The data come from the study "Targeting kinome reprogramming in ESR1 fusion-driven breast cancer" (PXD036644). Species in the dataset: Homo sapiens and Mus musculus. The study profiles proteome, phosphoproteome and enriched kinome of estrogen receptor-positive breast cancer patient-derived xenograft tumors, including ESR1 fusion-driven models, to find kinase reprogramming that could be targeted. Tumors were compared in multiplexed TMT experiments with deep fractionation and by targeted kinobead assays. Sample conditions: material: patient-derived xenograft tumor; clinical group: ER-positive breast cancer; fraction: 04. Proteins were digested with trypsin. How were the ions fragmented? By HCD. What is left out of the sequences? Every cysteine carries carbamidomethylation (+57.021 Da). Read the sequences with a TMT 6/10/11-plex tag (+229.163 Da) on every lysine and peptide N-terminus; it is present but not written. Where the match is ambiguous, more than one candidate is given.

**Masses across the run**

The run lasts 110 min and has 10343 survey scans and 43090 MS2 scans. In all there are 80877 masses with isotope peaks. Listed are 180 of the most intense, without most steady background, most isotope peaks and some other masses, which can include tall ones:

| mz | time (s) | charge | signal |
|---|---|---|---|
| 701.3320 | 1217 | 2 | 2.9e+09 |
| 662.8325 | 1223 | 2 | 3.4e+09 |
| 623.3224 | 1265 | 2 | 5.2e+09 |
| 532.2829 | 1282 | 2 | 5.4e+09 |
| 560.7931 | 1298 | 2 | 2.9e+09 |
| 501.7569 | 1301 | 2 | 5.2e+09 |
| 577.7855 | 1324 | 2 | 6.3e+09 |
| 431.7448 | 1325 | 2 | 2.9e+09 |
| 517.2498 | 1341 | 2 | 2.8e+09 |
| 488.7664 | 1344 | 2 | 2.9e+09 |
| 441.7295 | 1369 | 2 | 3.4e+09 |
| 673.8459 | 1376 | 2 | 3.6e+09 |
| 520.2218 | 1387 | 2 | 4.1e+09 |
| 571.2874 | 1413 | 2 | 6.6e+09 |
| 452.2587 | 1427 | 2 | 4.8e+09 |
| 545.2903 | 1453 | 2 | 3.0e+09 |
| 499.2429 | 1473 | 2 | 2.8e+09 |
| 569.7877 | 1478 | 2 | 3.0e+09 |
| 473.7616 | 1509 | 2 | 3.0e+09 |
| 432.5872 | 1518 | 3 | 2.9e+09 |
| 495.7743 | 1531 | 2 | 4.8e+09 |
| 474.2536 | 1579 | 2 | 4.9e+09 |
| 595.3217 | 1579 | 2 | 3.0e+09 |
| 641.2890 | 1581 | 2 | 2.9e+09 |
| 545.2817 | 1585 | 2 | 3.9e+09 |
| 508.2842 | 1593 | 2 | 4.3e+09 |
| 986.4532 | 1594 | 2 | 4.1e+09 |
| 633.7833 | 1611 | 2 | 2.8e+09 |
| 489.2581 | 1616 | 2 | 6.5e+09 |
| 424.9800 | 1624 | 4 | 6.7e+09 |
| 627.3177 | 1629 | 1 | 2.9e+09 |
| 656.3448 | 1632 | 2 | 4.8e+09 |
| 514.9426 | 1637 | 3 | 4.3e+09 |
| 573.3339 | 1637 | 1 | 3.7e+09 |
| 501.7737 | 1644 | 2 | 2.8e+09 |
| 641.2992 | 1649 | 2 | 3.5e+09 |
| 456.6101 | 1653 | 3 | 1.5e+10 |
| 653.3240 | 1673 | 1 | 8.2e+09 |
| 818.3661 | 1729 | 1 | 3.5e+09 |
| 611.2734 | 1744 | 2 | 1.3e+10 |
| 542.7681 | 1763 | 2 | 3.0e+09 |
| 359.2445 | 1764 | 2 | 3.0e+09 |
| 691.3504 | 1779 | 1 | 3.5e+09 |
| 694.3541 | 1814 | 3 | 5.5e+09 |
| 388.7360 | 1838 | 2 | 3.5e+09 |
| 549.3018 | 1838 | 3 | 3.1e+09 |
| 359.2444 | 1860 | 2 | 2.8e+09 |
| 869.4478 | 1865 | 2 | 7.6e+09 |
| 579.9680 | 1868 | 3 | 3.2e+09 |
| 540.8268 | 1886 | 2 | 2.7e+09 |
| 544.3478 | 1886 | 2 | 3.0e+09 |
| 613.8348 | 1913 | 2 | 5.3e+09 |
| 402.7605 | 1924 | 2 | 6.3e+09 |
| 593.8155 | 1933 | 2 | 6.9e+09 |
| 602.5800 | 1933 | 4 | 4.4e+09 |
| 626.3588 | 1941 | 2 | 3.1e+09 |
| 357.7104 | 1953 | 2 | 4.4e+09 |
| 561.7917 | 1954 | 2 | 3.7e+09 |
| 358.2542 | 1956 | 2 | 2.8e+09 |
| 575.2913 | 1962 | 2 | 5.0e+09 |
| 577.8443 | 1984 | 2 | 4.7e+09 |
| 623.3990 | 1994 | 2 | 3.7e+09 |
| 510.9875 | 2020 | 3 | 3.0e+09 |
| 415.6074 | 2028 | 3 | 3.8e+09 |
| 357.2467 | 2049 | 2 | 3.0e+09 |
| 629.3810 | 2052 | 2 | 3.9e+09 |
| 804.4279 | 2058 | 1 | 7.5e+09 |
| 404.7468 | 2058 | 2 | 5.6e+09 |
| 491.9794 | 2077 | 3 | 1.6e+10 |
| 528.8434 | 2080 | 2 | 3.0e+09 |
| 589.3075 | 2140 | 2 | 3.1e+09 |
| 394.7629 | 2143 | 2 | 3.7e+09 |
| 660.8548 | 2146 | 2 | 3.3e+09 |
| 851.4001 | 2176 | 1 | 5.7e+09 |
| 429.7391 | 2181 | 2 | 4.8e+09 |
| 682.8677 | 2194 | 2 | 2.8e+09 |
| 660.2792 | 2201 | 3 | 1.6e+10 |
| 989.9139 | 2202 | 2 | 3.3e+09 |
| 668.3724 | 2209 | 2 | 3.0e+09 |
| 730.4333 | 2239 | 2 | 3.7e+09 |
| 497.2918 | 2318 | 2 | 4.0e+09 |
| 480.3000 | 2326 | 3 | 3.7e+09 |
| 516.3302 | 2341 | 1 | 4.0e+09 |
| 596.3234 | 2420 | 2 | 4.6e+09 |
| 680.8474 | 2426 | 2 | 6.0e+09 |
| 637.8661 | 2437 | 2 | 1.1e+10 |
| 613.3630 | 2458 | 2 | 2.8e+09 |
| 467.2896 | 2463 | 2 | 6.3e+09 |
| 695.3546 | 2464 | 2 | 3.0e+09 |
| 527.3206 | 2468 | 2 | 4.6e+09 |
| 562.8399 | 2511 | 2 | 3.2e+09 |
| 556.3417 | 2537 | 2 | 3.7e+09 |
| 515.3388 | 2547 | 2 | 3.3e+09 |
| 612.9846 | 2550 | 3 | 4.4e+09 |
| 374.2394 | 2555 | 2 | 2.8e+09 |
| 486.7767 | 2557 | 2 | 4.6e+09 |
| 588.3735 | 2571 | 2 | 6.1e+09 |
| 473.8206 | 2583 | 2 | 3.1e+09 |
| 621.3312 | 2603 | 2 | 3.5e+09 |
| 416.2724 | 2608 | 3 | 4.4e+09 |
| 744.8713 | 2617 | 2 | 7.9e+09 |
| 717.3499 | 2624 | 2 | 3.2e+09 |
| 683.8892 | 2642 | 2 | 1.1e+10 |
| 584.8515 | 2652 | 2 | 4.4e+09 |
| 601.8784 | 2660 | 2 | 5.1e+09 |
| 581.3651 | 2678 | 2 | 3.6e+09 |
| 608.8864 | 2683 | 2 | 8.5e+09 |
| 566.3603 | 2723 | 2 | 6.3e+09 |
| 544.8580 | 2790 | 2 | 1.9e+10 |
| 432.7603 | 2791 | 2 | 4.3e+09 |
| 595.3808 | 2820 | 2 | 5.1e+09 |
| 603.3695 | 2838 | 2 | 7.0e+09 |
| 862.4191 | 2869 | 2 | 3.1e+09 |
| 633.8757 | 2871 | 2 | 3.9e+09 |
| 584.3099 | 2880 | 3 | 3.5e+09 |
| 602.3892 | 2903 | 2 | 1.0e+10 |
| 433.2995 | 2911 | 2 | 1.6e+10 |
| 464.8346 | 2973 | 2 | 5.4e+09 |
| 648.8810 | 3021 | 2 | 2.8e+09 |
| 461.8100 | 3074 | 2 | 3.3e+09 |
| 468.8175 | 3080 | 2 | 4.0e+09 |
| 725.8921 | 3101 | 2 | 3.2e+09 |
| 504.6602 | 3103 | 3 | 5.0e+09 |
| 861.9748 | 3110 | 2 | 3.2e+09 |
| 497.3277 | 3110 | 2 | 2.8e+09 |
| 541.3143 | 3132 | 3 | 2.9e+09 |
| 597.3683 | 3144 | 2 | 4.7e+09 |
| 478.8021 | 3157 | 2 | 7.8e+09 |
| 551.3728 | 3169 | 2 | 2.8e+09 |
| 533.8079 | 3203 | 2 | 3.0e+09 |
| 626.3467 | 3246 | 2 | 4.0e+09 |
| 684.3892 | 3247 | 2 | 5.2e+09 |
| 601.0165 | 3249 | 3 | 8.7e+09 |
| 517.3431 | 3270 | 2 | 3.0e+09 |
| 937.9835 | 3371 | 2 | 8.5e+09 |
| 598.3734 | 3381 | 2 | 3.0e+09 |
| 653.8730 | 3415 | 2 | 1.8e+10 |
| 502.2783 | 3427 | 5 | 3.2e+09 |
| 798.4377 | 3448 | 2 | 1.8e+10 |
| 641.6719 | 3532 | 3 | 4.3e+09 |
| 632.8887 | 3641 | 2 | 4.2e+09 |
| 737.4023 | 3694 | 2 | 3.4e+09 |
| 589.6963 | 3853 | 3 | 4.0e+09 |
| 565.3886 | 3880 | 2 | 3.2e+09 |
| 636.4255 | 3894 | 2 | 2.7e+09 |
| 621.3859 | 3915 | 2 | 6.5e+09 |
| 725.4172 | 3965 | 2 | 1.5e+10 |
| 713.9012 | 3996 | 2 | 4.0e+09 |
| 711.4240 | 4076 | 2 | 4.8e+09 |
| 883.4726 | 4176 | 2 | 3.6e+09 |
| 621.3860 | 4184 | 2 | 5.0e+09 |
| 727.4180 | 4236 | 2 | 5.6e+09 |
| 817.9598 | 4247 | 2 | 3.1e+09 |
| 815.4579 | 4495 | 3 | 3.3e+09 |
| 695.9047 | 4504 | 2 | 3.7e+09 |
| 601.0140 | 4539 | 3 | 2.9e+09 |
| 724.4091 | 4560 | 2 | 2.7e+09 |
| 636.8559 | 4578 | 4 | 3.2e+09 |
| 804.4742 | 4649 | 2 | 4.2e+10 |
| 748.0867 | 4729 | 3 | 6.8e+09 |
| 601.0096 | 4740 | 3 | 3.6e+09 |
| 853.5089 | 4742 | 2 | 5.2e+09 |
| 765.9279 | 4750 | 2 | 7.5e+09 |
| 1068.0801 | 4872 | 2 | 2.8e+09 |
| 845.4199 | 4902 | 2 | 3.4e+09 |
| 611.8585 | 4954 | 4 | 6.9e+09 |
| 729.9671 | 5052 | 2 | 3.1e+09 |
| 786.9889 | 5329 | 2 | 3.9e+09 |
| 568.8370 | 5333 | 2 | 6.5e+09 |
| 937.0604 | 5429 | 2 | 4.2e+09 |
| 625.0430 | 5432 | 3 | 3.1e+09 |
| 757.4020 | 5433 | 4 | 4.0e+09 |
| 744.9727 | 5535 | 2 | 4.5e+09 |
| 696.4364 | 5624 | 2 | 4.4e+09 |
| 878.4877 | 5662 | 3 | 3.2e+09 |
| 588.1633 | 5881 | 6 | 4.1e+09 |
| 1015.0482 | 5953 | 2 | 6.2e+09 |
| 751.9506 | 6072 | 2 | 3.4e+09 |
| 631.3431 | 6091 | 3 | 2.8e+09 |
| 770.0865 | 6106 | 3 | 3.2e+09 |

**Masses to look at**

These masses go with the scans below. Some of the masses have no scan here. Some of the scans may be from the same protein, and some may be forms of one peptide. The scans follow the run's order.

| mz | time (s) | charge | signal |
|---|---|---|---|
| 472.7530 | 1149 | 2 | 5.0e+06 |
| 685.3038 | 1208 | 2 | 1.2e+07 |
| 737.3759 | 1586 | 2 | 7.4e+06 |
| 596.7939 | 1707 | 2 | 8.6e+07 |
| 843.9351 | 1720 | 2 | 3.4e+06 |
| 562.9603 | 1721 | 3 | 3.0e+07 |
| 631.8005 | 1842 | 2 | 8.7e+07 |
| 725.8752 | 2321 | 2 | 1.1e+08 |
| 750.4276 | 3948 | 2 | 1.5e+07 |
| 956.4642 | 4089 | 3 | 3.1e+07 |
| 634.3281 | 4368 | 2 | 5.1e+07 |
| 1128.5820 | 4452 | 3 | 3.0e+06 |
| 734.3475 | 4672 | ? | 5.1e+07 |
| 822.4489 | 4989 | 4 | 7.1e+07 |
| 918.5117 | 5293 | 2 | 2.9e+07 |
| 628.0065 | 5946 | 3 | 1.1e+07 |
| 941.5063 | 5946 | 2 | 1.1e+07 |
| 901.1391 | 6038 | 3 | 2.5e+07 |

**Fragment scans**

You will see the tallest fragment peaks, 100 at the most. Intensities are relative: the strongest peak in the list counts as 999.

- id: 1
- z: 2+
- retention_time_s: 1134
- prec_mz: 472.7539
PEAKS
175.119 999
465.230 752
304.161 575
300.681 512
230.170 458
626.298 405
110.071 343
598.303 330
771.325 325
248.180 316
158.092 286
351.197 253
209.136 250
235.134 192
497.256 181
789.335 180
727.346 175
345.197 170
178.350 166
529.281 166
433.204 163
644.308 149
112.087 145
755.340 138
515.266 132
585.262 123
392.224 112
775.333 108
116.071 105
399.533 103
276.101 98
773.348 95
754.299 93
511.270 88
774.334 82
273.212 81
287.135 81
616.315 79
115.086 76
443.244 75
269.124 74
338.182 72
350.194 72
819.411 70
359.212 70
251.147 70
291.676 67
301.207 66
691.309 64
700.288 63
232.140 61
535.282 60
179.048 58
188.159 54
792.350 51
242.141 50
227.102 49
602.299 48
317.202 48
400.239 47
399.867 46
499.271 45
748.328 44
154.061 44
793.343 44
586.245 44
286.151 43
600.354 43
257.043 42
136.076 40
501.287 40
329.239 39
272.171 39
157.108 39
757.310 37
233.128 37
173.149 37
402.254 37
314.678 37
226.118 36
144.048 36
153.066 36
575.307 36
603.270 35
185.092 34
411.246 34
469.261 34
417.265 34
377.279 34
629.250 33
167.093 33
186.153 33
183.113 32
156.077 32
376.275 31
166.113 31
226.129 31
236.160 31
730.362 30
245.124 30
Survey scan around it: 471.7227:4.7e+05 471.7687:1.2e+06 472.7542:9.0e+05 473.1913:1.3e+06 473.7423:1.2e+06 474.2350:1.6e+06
Peaks accounted for: no ion series assigned
Sequence: no confident match

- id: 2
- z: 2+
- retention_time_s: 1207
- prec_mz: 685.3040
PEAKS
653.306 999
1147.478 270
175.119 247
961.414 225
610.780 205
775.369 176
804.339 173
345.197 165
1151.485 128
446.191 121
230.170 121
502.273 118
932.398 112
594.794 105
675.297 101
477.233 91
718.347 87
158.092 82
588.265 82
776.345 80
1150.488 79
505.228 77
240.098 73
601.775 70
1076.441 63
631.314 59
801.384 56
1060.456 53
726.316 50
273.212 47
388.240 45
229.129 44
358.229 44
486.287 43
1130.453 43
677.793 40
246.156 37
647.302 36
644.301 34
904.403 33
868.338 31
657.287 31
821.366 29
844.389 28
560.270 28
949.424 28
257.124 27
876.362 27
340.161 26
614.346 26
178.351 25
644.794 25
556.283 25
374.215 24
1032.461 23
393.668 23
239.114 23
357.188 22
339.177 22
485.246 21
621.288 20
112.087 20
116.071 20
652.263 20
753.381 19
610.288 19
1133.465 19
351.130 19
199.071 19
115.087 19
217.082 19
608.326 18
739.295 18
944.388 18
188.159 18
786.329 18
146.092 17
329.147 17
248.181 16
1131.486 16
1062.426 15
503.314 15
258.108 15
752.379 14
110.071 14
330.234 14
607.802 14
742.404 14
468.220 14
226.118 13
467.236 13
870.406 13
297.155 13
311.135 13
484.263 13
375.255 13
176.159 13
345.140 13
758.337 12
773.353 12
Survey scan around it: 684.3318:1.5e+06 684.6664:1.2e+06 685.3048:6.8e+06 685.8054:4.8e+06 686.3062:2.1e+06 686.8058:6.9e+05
Peaks accounted for: 175.119 y1+ +R; 246.156 y2+ +A; 374.215 y3+ +Q; 502.273 y4+ +Q; 631.314 y5+ +E; 718.347 y6+ +S; 345.197 b1+ +D; 505.228 b2+ +C; 652.263 b3+ +M[Oxidation]; 739.295 b4+ +S; 868.338 b5+ +E; 158.092 y1-NH3+; 229.129 y2-NH3+; 357.188 y3-NH3+; 484.263 y4-H2O+; 485.246 y4-NH3+; 801.384 y7-CH4SO+; 961.414 y8-CH4SO+; 588.265 b3-CH4SO+; 675.297 b4-CH4SO+; 804.339 b5-CH4SO+; 932.398 b6-CH4SO+; 1060.456 b7-CH4SO+; 1131.486 b8-CH4SO+; 477.233 a2+; 653.306 precursor-CH4SO++; 112.087 immonium R-NH3; 230.170 whole tag
Sequence: DCM[Oxidation]SEQQAR 99%
Source protein: Cytochrome c oxidase assembly factor 4 homolog, mitochondrial (COA4, Q9NYJ1, Homo sapiens)
Looks chimeric with: QQQQQQGEDGSPQAHR, 3+, precursor 684.33. Ions: 486.287 b2+; 608.326 y5+; 614.346 b3+; 742.404 b4+; 752.379 y7+

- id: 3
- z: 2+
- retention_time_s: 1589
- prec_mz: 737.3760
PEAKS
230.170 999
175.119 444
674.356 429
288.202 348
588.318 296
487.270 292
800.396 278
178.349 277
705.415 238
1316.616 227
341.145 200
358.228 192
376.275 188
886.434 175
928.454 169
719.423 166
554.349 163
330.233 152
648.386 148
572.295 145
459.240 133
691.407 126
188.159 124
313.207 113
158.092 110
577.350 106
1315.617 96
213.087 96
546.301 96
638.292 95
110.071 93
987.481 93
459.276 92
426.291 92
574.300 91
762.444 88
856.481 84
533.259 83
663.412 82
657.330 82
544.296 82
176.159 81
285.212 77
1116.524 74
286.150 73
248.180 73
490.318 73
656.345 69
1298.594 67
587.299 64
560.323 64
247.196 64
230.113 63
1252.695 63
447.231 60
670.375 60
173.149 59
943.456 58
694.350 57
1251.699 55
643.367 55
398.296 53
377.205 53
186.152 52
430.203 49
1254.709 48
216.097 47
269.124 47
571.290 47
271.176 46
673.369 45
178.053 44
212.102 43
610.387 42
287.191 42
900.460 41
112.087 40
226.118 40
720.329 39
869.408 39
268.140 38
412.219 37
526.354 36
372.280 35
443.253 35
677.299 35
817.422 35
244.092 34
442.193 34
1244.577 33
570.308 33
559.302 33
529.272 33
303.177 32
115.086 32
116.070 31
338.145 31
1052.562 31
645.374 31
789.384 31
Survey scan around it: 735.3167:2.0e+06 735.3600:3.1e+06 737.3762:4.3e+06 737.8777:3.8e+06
Peaks accounted for: 175.119 y1+ +R; 303.177 y2+ +Q; 447.231 y4+ +GS; 546.301 y5+ +V; 674.356 y6+ +Q; 789.384 y7+ +D; 886.434 y8+ +P; 987.481 y9+ +T; 1116.524 y10+ +E; 358.228 b1+ +Q; 487.270 b2+ +E; 588.318 b3+ +T; 800.396 b5+ +PD; 928.454 b6+ +Q; 158.092 y1-NH3+; 286.150 y2-NH3+; 430.203 y4-NH3+; 529.272 y5-NH3+; 656.345 y6-H2O+; 657.330 y6-NH3+; 869.408 y8-NH3+; 570.308 b3-H2O+; 571.290 b3-NH3+; 330.233 a1+; 459.276 a2+; 560.323 a3+; 900.460 a6+; 341.145 int PDQ; 442.193 int TPDQ; 112.087 immonium R-NH3; 230.170 whole tag
Sequence: QETPDQVGSQR 99%
Source protein: Protein kinase C epsilon type (PRKCE, Q02156, Homo sapiens)

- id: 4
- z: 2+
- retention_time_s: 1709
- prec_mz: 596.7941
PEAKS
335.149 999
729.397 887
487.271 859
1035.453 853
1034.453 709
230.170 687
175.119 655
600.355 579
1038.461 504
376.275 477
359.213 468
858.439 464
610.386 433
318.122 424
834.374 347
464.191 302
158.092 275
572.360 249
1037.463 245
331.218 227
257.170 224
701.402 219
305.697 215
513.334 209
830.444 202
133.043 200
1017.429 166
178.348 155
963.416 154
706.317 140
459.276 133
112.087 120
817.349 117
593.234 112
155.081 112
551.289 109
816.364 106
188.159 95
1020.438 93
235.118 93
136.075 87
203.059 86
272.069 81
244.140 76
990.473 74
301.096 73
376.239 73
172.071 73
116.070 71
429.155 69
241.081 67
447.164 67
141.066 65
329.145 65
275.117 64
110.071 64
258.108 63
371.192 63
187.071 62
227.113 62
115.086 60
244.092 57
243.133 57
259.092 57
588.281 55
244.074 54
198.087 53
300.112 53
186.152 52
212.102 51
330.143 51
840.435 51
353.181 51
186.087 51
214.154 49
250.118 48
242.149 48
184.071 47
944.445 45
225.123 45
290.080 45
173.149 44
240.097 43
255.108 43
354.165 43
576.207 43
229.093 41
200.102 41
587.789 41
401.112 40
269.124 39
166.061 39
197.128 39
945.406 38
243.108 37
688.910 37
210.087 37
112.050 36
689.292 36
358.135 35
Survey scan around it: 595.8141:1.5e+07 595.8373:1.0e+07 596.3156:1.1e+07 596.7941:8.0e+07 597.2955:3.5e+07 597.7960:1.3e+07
Peaks accounted for: 175.119 y1+ +R; 335.149 y2+ +C; 464.191 y3+ +E; 593.234 y4+ +E; 706.317 y5+ +L; 834.374 y6+ +Q; 359.213 b1+ +E; 487.271 b2+ +Q; 600.355 b3+ +L; 729.397 b4+ +E; 858.439 b5+ +E; 158.092 y1-NH3+; 318.122 y2-NH3+; 447.164 y3-NH3+; 576.207 y4-NH3+; 689.292 y5-NH3+; 816.364 y6-H2O+; 817.349 y6-NH3+; 840.435 b5-H2O+; 331.218 a1+; 459.276 a2+; 572.360 a3+; 701.402 a4+; 830.444 a5+; 587.789 precursor-H2O++; 588.281 precursor-NH3++; 214.154 int QL-CO; 225.123 int LE-H2O; 241.081 int EE-H2O; 242.149 int QL; 243.133 int LE; 259.092 int EE; 272.069 int EC-H2O; 290.080 int EC; 353.181 int QLE-H2O; 371.192 int QLE; 112.087 immonium R-NH3; 133.043 immonium C(cam); 230.170 whole tag
Sequence: EQLEECR 99%
Source protein: Exocyst complex component 5 (EXOC5, O00471, Homo sapiens)

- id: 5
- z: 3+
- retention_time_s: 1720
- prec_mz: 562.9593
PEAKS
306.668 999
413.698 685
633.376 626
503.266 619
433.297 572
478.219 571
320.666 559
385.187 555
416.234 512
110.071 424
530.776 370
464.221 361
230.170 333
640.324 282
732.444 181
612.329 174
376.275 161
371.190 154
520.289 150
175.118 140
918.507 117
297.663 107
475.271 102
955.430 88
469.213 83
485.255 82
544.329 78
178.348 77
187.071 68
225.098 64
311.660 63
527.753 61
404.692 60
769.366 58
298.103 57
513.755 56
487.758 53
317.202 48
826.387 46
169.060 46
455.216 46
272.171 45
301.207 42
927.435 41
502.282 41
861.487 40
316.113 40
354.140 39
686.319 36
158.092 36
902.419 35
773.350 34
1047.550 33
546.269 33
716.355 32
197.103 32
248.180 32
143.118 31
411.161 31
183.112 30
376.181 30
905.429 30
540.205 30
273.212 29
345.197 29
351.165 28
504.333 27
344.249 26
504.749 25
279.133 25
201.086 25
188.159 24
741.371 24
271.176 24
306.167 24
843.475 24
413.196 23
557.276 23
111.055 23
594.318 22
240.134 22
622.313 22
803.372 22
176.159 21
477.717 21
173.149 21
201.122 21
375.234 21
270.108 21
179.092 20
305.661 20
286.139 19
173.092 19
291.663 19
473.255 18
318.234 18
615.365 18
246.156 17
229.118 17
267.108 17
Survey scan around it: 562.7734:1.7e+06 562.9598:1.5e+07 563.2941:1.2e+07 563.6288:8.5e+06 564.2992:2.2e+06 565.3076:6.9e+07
Peaks accounted for: 376.275 y1+ +K; 433.297 y2+ +G; 633.376 y4+ +AE; 732.444 y5+ +V; 861.487 y6+ +E; 918.507 y7+ +G; 1047.550 y8+ +E; 301.207 b1+ +A; 416.234 b2+ +D; 503.266 b3+ +S; 640.324 b4+ +H; 320.666 b4++; 769.366 b5+ +E; 385.187 b5++; 826.387 b6+ +G; 413.698 b6++; 955.430 b7+ +E; 478.219 b7++; 527.753 b8++ +V; 544.329 y3-H2O+; 615.365 y4-H2O+; 843.475 y6-H2O+; 485.255 b3-H2O+; 622.313 b4-H2O+; 311.660 b4-H2O++; 376.181 b5-H2O++; 404.692 b6-H2O++; 469.213 b7-H2O++; 273.212 a1+; 475.271 a3+; 612.329 a4+; 741.371 a5+; 927.435 a7+; 169.060 int EG-H2O; 173.092 int AE-CO; 187.071 int EG; 197.103 int SH-CO; 201.086 int AE; 201.122 int EV-CO; 225.098 int SH; 229.118 int EV; 267.108 int HE; 286.139 int GEV; 298.103 int EGE-H2O; 316.113 int EGE; 354.140 int SHE; 411.161 int SHEG; 110.071 immonium H; 230.170 whole tag
Sequence: ADSHEGEVAEGK 99%
Source protein: Docking protein 1 (DOK1, Q99704, Homo sapiens)

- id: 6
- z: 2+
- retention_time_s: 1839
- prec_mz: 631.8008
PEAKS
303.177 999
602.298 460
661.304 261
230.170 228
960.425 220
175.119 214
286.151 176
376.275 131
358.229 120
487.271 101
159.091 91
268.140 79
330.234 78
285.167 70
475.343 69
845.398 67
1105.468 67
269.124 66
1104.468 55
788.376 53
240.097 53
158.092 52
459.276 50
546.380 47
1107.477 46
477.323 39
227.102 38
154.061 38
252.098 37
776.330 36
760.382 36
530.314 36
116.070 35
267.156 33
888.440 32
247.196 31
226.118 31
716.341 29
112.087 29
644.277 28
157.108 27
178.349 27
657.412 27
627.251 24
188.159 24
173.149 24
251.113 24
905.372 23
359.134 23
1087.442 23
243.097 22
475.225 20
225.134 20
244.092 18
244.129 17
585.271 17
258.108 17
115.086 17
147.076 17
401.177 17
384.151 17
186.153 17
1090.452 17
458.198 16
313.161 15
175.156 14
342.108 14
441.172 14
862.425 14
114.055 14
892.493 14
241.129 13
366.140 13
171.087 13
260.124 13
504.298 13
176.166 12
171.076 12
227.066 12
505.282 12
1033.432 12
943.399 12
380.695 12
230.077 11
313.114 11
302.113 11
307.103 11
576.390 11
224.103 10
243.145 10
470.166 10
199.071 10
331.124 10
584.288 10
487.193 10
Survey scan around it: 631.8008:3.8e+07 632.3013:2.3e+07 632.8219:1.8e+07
Peaks accounted for: 175.119 y1+ +R; 303.177 y2+ +Q; 475.225 y4+ +GD; 661.304 y5+ +W; 776.330 y6+ +D; 905.372 y7+ +E; 358.229 b1+ +Q; 487.271 b2+ +E; 602.298 b3+ +D; 788.376 b4+ +W; 845.398 b5+ +G; 960.425 b6+ +D; 157.108 y1-H2O+; 158.092 y1-NH3+; 285.167 y2-H2O+; 286.151 y2-NH3+; 401.177 y3-NH3+; 458.198 y4-NH3+; 644.277 y5-NH3+; 584.288 b3-H2O+; 585.271 b3-NH3+; 943.399 b6-NH3+; 330.234 a1+; 459.276 a2+; 760.382 a4+; 244.092 int DQ; 302.113 int DW; 359.134 int DWG; 487.193 int WGDQ; 112.087 immonium R-NH3; 159.091 immonium W; 230.170 whole tag
Sequence: QEDWGDQR 99%
Source protein: C-type mannose receptor 2 (Mrc2, Q64449, Mus musculus)

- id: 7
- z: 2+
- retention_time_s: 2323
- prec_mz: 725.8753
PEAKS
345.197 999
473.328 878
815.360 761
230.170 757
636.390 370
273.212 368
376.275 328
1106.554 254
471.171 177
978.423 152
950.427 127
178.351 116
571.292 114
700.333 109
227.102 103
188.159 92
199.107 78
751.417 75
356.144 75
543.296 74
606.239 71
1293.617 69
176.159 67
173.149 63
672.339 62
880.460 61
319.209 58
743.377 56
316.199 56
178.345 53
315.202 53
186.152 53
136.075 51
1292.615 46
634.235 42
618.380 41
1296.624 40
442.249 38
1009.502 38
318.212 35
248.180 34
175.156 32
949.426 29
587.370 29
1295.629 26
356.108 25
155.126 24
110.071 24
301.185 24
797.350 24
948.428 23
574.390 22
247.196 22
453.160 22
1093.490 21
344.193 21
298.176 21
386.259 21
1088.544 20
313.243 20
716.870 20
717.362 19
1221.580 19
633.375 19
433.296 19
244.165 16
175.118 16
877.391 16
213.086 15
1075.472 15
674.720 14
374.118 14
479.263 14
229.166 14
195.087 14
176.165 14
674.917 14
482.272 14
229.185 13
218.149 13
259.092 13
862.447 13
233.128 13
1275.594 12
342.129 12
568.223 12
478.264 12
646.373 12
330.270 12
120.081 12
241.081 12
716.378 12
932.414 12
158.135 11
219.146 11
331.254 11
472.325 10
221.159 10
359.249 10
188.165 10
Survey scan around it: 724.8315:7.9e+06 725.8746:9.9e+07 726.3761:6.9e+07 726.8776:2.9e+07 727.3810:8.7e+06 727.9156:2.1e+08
Peaks accounted for: 376.275 y1+ +K; 473.328 y2+ +P; 636.390 y3+ +Y; 751.417 y4+ +D; 880.460 y5+ +E; 1009.502 y6+ +E; 1106.554 y7+ +P; 345.197 b1+ +D; 442.249 b2+ +P; 571.292 b3+ +E; 700.333 b4+ +E; 815.360 b5+ +D; 978.423 b6+ +Y; 1075.472 b7+ +P; 359.249 y1-NH3+; 618.380 y3-H2O+; 862.447 y5-H2O+; 1088.544 y7-H2O+; 797.350 b5-H2O+; 543.296 a3+; 672.339 a4+; 950.427 a6+; 716.870 precursor-H2O++; 717.362 precursor-NH3++; 199.107 int PE-CO; 227.102 int PE; 241.081 int EE-H2O; 259.092 int EE; 356.108 int EED-H2O; 356.144 int PEE; 374.118 int EED; 471.171 int PEED; 634.235 int PEEDY; 136.075 immonium Y; 230.170 whole tag
Sequence: DPEEDYPK 99%
Source protein: Set1/Ash2 histone methyltransferase complex subunit ASH2 (ASH2L, Q9UBL3, Homo sapiens)

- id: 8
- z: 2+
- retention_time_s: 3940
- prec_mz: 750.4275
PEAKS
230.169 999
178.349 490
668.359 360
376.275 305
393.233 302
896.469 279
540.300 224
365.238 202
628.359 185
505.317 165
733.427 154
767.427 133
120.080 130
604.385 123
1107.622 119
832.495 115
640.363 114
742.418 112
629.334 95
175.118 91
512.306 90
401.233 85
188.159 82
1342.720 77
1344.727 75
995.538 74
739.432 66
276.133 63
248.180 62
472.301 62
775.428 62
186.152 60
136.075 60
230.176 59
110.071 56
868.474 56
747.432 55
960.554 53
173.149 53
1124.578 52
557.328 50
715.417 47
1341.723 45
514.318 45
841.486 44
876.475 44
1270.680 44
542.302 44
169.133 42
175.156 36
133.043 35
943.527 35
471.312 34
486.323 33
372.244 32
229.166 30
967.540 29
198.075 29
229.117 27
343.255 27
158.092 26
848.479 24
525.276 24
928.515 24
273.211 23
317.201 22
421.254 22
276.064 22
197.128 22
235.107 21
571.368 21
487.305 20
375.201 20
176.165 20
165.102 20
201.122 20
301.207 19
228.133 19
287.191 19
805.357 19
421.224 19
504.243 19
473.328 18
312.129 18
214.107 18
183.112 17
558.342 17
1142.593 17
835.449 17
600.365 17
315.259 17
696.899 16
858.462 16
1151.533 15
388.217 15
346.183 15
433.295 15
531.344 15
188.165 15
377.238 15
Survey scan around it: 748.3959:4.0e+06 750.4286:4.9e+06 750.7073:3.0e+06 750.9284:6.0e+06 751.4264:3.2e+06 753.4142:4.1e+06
Peaks accounted for: 376.275 y1+ +K; 505.317 y2+ +E; 604.385 y3+ +V; 733.427 y4+ +E; 832.495 y5+ +V; 960.554 y6+ +Q; 1107.622 y7+ +F; 393.233 b1+ +Y; 540.300 b2+ +F; 668.359 b3+ +Q; 767.427 b4+ +V; 896.469 b5+ +E; 995.538 b6+ +V; 1124.578 b7+ +E; 487.305 y2-H2O+; 715.417 y4-H2O+; 943.527 y6-NH3+; 365.238 a1+; 512.306 a2+; 640.363 a3+; 739.432 a4+; 868.474 a5+; 967.540 a6+; 201.122 int VE-CO; 228.133 int QV; 229.117 int VE; 276.133 int FQ; 375.201 int FQV; 504.243 int FQVE; 120.080 immonium F; 136.075 immonium Y; 230.169 whole tag
Sequence: YFQVEVEK 99%
Source protein: Serine protease FAM111A (FAM111A, Q96PZ2, Homo sapiens)

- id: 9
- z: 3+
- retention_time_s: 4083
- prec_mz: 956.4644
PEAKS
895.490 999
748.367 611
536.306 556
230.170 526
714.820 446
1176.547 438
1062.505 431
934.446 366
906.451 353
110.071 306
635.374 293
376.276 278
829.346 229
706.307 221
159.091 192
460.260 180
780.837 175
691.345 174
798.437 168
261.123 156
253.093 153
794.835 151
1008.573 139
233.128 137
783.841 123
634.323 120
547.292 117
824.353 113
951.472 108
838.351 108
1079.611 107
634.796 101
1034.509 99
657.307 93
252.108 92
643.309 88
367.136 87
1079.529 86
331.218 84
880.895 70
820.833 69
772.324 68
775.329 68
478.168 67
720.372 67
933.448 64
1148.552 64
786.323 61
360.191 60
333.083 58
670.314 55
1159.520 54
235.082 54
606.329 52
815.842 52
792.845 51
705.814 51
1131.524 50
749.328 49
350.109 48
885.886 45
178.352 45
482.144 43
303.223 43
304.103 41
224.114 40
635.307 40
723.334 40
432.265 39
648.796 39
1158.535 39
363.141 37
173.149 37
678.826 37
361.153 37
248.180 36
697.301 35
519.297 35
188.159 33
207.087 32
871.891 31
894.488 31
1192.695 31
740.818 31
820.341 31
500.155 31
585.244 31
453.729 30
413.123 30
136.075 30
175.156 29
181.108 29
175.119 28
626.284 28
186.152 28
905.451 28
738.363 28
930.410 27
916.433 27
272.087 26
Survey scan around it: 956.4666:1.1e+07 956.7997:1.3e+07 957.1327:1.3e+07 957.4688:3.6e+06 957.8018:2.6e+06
Peaks accounted for: 376.276 y1+ +K; 536.306 y2+ +C; 635.374 y3+ +V; 798.437 y4+ +Y; 895.490 y5+ +P; 1008.573 y6+ +L; 1079.611 y7+ +A; 1192.695 y8+ +I; 331.218 b1+ +T; 460.260 b2+ +E; 547.292 b3+ +S; 634.323 b4+ +S; 691.345 b5+ +G; 748.367 b6+ +G; 934.446 b7+ +W; 1062.505 b8+ +Q; 1176.547 b9+ +N; 657.307 b10++ +H; 714.820 b11++ +D; 794.835 b12++ +C; 838.351 b13++ +S; 930.410 b15++ +IA; 916.433 b7-H2O+; 1158.535 b9-H2O+; 1159.520 b9-NH3+; 648.796 b10-NH3++; 705.814 b11-H2O++; 706.307 b11-NH3++; 786.323 b12-NH3++; 829.346 b13-H2O++; 885.886 b14-H2O++; 303.223 a1+; 432.265 a2+; 519.297 a3+; 606.329 a4+; 720.372 a6+; 906.451 a7+; 1034.509 a8+; 1148.552 a9+; 224.114 int NH-CO; 233.128 int PY-CO; 252.108 int NH; 253.093 int HD; 261.123 int PY; 360.191 int PYV; 361.153 int CSI; 367.136 int NHD; 413.123 int HDC; 500.155 int HDCS; 110.071 immonium H; 136.075 immonium Y; 159.091 immonium W; 230.170 whole tag
Sequence: TESSGGWQNHDCSIALPYVCK 99%
Source protein: C-type mannose receptor 2 (Mrc2, Q64449, Mus musculus)

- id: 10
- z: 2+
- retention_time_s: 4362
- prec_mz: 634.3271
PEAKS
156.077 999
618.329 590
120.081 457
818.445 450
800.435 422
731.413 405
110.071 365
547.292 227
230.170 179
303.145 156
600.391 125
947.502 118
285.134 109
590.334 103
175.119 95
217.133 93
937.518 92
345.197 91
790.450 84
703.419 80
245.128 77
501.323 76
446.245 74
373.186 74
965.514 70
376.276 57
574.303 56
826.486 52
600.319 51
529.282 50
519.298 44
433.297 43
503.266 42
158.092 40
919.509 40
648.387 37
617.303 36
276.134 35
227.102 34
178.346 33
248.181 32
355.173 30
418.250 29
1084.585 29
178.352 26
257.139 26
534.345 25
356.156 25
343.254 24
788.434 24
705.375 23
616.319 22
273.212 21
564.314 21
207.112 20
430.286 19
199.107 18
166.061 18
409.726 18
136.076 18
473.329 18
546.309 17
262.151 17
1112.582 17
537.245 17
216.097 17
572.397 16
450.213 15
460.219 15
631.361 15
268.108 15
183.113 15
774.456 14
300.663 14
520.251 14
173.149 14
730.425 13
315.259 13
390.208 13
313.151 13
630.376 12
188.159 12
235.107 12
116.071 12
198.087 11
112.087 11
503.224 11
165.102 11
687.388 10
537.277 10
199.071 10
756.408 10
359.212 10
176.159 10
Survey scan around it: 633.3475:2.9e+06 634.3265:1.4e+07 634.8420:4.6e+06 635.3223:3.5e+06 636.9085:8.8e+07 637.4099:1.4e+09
Peaks accounted for: 156.077 y1+ +H; 303.145 y2+ +F; 450.213 y3+ +F; 537.245 y4+ +S; 345.197 b1+ +D; 446.245 b2+ +T; 547.292 b3+ +T; 618.329 b4+ +A; 731.413 b5+ +L; 818.445 b6+ +S; 965.514 b7+ +F; 1112.582 b8+ +F; 285.134 y2-H2O+; 529.282 b3-H2O+; 600.319 b4-H2O+; 800.435 b6-H2O+; 947.502 b7-H2O+; 418.250 a2+; 519.298 a3+; 590.334 a4+; 703.419 a5+; 790.450 a6+; 937.518 a7+; 1084.585 a8+; 207.112 int SF-CO; 235.107 int SF; 110.071 immonium H; 120.081 immonium F; 230.170 whole tag
Sequence: DTTALSFFH 99%
Source protein: Leucine-rich PPR motif-containing protein, mitochondrial (LRPPRC, P42704, Homo sapiens)

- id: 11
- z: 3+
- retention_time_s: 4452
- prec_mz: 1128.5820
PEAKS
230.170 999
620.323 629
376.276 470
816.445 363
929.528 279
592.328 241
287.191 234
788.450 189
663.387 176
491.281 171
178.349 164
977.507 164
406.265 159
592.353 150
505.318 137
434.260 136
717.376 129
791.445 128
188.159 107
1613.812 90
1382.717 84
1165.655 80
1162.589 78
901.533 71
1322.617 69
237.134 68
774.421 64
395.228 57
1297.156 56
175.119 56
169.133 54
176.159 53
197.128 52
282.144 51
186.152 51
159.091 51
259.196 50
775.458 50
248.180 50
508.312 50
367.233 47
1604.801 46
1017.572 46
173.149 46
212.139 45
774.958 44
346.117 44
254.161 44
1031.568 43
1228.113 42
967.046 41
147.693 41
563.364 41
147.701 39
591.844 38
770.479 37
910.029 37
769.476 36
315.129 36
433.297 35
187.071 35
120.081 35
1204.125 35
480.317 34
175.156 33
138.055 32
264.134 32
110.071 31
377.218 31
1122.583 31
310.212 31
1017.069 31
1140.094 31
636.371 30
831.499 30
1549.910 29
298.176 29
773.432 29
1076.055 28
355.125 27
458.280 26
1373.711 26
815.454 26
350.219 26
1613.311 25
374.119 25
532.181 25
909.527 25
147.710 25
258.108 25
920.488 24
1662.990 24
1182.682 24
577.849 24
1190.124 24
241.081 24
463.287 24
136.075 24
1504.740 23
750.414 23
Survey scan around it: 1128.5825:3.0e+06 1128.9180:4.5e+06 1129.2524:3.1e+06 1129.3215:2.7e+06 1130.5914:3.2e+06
Peaks accounted for: 376.276 y1+ +K; 505.318 y2+ +E; 592.353 y3+ +S; 663.387 y4+ +A; 791.445 y5+ +Q; 920.488 y6+ +E; 977.507 y7+ +G; 1162.589 y9+ +GQ; 1322.617 y10+ +C; 1228.113 y20++; 1382.717 y23++ +PVL; 287.191 b1+ +G; 434.260 b2+ +F; 491.281 b3+ +G; 620.323 b4+ +E; 717.376 b5+ +P; 816.445 b6+ +V; 929.528 b7+ +L; 1182.682 b9+ +PR; 591.844 b9++; 909.527 b15++; 967.046 b16++ +N[Deamidated]; 1031.568 b17++ +E; 1140.094 b19++ +CG; 1204.125 b20++ +Q; 1297.156 b22++ +GE; 1504.740 b26++; 773.432 y5-H2O+; 774.421 y5-NH3+; 1373.711 y23-H2O++; 1165.655 b9-NH3+; 259.196 a1+; 406.265 a2+; 463.287 a3+; 592.328 a4+; 788.450 a6+; 901.533 a7+; 1122.583 precursor-H2O+++; 169.133 int PV-CO; 187.071 int GE; 197.128 int PV; 254.161 int PR; 258.108 int EQ; 264.134 int PPS-H2O; 282.144 int PPS; 298.176 int PSL; 310.212 int PVL; 315.129 int QGE; 346.117 int CGQ; 395.228 int PPSL; 508.312 int PPSLI; 563.364 int PVLPR; 636.371 int PPSLIQ; 120.081 immonium F; 230.170 whole tag; 910.029 b15++ iso1
Sequence: GFGEPVLPRPPSLIQN[Deamidated]ECGQGEQASEK 85%; GFGEPVLPRPPSLIQ[Deamidated]NECGQGEQASEK 10%
Source protein: BRCA1-A complex subunit RAP80 (UIMC1, Q96RL1, Homo sapiens)

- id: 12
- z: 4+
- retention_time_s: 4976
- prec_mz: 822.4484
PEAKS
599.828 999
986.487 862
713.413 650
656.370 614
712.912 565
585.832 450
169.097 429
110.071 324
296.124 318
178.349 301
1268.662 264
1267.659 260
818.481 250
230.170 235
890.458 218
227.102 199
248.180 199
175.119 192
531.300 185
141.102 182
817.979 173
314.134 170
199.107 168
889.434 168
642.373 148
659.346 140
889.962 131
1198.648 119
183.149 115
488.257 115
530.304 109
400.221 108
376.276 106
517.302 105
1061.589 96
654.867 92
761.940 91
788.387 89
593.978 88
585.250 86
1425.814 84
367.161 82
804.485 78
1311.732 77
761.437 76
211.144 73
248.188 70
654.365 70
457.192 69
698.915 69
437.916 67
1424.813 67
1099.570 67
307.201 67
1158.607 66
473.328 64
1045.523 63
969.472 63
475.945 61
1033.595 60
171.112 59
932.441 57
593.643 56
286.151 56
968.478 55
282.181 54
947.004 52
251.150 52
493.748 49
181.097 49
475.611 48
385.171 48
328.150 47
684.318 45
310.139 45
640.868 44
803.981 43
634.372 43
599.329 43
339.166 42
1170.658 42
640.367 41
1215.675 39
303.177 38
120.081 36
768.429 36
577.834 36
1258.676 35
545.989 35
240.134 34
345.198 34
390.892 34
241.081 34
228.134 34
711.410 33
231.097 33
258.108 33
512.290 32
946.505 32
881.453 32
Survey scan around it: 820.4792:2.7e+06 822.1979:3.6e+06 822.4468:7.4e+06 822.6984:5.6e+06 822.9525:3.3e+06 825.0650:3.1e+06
Peaks accounted for: 175.119 y1+ +R; 488.257 y4+ +AQN; 932.441 y8+; 1045.523 y9+ +I; 1158.607 y10+ +L; 1170.658 b6+; 585.832 b6++; 654.365 b7++ +H; 512.290 b9+++ +LN; 889.962 b11++ +ED; 593.643 b11+++; 946.505 b12++ +L; 110.071 immonium H; 230.170 whole tag; 593.978 b11+++ iso1; 654.867 b7++ iso1; 890.458 b11++ iso1; 947.004 b12++ iso1
Sequence: GKPNWEHLNEDLHVLITVEDAQNR via the M+1 peak 70%; GKPNWEHLN[Deamidated]EDLHVLITVEDAQNR 5%; other 25%
Source protein: KH domain-containing RNA-binding protein QKI (QKI, Q96PU8, Homo sapiens), if the peptide is right

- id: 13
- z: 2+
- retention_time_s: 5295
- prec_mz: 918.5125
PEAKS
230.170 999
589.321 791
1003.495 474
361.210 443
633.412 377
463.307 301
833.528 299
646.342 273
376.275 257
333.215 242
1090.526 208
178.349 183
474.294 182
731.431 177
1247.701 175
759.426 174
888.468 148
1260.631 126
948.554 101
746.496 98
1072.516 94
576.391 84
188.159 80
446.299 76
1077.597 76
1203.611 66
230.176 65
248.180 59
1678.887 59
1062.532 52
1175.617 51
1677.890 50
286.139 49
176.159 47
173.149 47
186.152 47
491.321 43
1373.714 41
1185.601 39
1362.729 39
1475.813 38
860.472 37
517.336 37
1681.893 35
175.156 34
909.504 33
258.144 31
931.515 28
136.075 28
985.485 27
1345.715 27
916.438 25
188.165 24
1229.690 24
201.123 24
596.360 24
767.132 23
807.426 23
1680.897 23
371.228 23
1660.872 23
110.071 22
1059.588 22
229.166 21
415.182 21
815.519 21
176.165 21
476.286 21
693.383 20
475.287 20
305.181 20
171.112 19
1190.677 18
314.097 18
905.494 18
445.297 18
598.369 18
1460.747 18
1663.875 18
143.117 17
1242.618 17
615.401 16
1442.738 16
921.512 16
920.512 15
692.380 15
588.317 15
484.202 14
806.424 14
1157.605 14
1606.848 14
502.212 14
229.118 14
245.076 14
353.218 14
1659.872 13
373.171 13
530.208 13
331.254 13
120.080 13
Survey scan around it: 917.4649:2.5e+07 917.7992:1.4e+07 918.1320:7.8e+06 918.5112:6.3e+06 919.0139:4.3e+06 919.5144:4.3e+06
Peaks accounted for: 376.275 y1+ +K; 463.307 y2+ +S; 576.391 y3+ +L; 633.412 y4+ +G; 746.496 y5+ +I; 833.528 y6+ +S; 948.554 y7+ +D; 1077.597 y8+ +E; 1190.677 y9+ +L; 1247.701 y10+ +G; 1362.729 y11+ +N[Deamidated]; 1475.813 y12+ +L; 361.210 b1+ +M; 474.294 b2+ +L; 589.321 b3+ +N[Deamidated]; 646.342 b4+ +G; 759.426 b5+ +L; 888.468 b6+ +E; 1003.495 b7+ +D; 1090.526 b8+ +S; 1203.611 b9+ +I; 1260.631 b10+ +G; 1373.714 b11+ +L; 1460.747 b12+ +S; 445.297 y2-H2O+; 615.401 y4-H2O+; 815.519 y6-H2O+; 1059.588 y8-H2O+; 1229.690 y10-H2O+; 985.485 b7-H2O+; 1072.516 b8-H2O+; 1185.601 b9-H2O+; 1242.618 b10-H2O+; 1442.738 b12-H2O+; 333.215 a1+; 446.299 a2+; 731.431 a5+; 860.472 a6+; 1062.532 a8+; 1175.617 a9+; 1345.715 a11+; 909.504 precursor-H2O++; 143.117 int GL-CO; 171.112 int GL; 201.123 int SI; 229.118 int LN[Deamidated]; 245.076 int ED; 258.144 int SIG; 286.139 int LN[Deamidated]G; 371.228 int SIGL; 373.171 int DSIG; 415.182 int N[Deamidated]GLE; 230.170 whole tag
Sequence: MLN[Deamidated]GLEDSIGLSK 99%
Source protein: Leucine-rich PPR motif-containing protein, mitochondrial (LRPPRC, P42704, Homo sapiens)

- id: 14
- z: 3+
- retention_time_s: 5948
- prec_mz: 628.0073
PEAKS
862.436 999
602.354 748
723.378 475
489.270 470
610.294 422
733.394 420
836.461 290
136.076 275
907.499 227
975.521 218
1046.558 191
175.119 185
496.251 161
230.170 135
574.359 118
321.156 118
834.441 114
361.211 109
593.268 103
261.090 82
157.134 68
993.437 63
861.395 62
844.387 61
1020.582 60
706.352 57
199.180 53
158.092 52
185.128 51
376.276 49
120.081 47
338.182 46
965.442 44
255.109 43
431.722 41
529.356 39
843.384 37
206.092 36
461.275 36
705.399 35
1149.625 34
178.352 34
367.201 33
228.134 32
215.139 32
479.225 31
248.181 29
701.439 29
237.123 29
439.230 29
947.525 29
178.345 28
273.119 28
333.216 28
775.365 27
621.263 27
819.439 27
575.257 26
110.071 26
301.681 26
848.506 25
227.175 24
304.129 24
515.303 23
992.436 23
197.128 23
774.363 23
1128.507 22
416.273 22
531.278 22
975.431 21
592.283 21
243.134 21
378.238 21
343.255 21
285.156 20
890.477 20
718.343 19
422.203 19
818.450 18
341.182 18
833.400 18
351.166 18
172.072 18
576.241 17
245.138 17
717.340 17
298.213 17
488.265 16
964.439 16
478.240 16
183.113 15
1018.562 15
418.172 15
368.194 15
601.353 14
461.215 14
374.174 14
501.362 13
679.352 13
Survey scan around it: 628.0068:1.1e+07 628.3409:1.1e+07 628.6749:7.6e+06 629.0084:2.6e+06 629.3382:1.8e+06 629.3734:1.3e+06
Peaks accounted for: 175.119 y1+ +R; 338.182 y2+ +Y; 439.230 y3+ +T; 496.251 y4+ +G; 610.294 y5+ +N; 723.378 y6+ +L; 836.461 y7+ +I; 907.499 y8+ +A; 1020.582 y9+ +L; 1149.625 y10+ +E; 361.211 b1+ +M; 489.270 b2+ +Q; 602.354 b3+ +L; 733.394 b4+ +M; 862.436 b5+ +E; 975.521 b6+ +L; 1046.558 b7+ +A; 158.092 y1-NH3+; 321.156 y2-NH3+; 422.203 y3-NH3+; 478.240 y4-H2O+; 479.225 y4-NH3+; 592.283 y5-H2O+; 593.268 y5-NH3+; 706.352 y6-NH3+; 818.450 y7-H2O+; 819.439 y7-NH3+; 890.477 y8-NH3+; 333.216 a1+; 461.275 a2+; 574.359 a3+; 705.399 a4+; 834.441 a5+; 947.525 a6+; 1018.562 a7+; 157.134 int LA-CO; 172.072 int NG; 185.128 int LA; 199.180 int IL-CO; 215.139 int EL-CO; 227.175 int IL; 228.134 int LN; 243.134 int EL; 255.109 int NGT-H2O; 261.090 int ME; 273.119 int NGT; 285.156 int LNG; 298.213 int LAI; 374.174 int LME; 136.076 immonium Y; 230.170 whole tag
Sequence: MQLMELAILNGTYR 99%
Source protein: KH domain-containing RNA-binding protein QKI (QKI, Q96PU8, Homo sapiens)

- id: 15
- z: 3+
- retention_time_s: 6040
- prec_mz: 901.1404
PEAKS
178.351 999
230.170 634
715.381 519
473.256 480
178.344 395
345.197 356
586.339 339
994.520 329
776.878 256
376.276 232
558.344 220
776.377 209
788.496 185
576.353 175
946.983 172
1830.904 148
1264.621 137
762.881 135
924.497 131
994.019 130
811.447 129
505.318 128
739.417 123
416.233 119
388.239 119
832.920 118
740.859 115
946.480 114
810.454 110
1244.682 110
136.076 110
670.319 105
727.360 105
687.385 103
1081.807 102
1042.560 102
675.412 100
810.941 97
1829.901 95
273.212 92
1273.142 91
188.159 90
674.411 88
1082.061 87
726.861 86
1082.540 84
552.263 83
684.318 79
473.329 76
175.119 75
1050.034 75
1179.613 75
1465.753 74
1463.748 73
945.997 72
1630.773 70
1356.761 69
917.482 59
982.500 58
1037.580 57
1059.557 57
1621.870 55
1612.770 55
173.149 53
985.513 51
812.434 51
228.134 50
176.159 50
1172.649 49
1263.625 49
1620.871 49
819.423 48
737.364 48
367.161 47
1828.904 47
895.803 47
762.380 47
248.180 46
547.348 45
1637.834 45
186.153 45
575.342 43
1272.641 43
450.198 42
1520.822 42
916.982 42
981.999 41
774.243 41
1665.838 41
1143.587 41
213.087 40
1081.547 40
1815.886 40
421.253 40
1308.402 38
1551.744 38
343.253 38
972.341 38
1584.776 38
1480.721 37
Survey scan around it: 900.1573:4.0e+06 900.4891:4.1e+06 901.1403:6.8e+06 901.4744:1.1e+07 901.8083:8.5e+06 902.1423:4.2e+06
Peaks accounted for: no ion series assigned
Sequence: unknown

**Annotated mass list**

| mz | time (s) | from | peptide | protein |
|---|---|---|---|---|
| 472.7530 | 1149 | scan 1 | no label | - |
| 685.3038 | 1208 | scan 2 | DCM[Oxidation]SEQQAR | COA4 |
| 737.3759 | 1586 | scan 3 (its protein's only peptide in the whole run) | QETPDQVGSQR | PRKCE (rests on one peptide) |
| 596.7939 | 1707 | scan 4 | EQLEECR | EXOC5 |
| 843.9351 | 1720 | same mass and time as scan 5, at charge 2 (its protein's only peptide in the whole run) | ADSHEGEVAEGK | DOK1 (rests on one peptide) |
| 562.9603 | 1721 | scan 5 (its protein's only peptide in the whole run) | ADSHEGEVAEGK | DOK1 (rests on one peptide) |
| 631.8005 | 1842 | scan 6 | QEDWGDQR | Mrc2 |
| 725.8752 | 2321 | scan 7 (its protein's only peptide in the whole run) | DPEEDYPK | ASH2L (rests on one peptide) |
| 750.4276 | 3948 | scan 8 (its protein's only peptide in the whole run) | YFQVEVEK | FAM111A (rests on one peptide) |
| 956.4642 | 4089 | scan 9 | TESSGGWQNHDCSIALPYVCK | Mrc2 |
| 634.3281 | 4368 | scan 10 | DTTALSFFH | LRPPRC |
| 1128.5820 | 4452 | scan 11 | GFGEPVLPRPPSLIQN[Deamidated]ECGQGEQASEK (site uncertain) | UIMC1 |
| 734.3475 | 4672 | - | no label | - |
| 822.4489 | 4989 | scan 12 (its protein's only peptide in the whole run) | GKPNWEHLNEDLHVLITVEDAQNR via the M+1 peak (uncertain) | QKI, if the peptide is right (rests on one peptide) |
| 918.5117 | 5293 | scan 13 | MLN[Deamidated]GLEDSIGLSK | LRPPRC |
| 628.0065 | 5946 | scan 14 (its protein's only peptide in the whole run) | MQLMELAILNGTYR | QKI (rests on one peptide) |
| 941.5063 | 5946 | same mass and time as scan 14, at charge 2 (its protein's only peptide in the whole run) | MQLMELAILNGTYR | QKI (rests on one peptide) |
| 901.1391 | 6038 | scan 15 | no label | - |

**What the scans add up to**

- Scans 6 and 9: 2 peptides of C-type mannose receptor 2 (Mrc2, Q64449, Mus musculus). These scans cover residues 339-359 and 933-940 of its 1479 residues.
- Scans 10 and 13: 2 peptides of Leucine-rich PPR motif-containing protein, mitochondrial (LRPPRC, P42704, Homo sapiens). These scans cover residues 783-791 and 1164-1176 of its 1394 residues.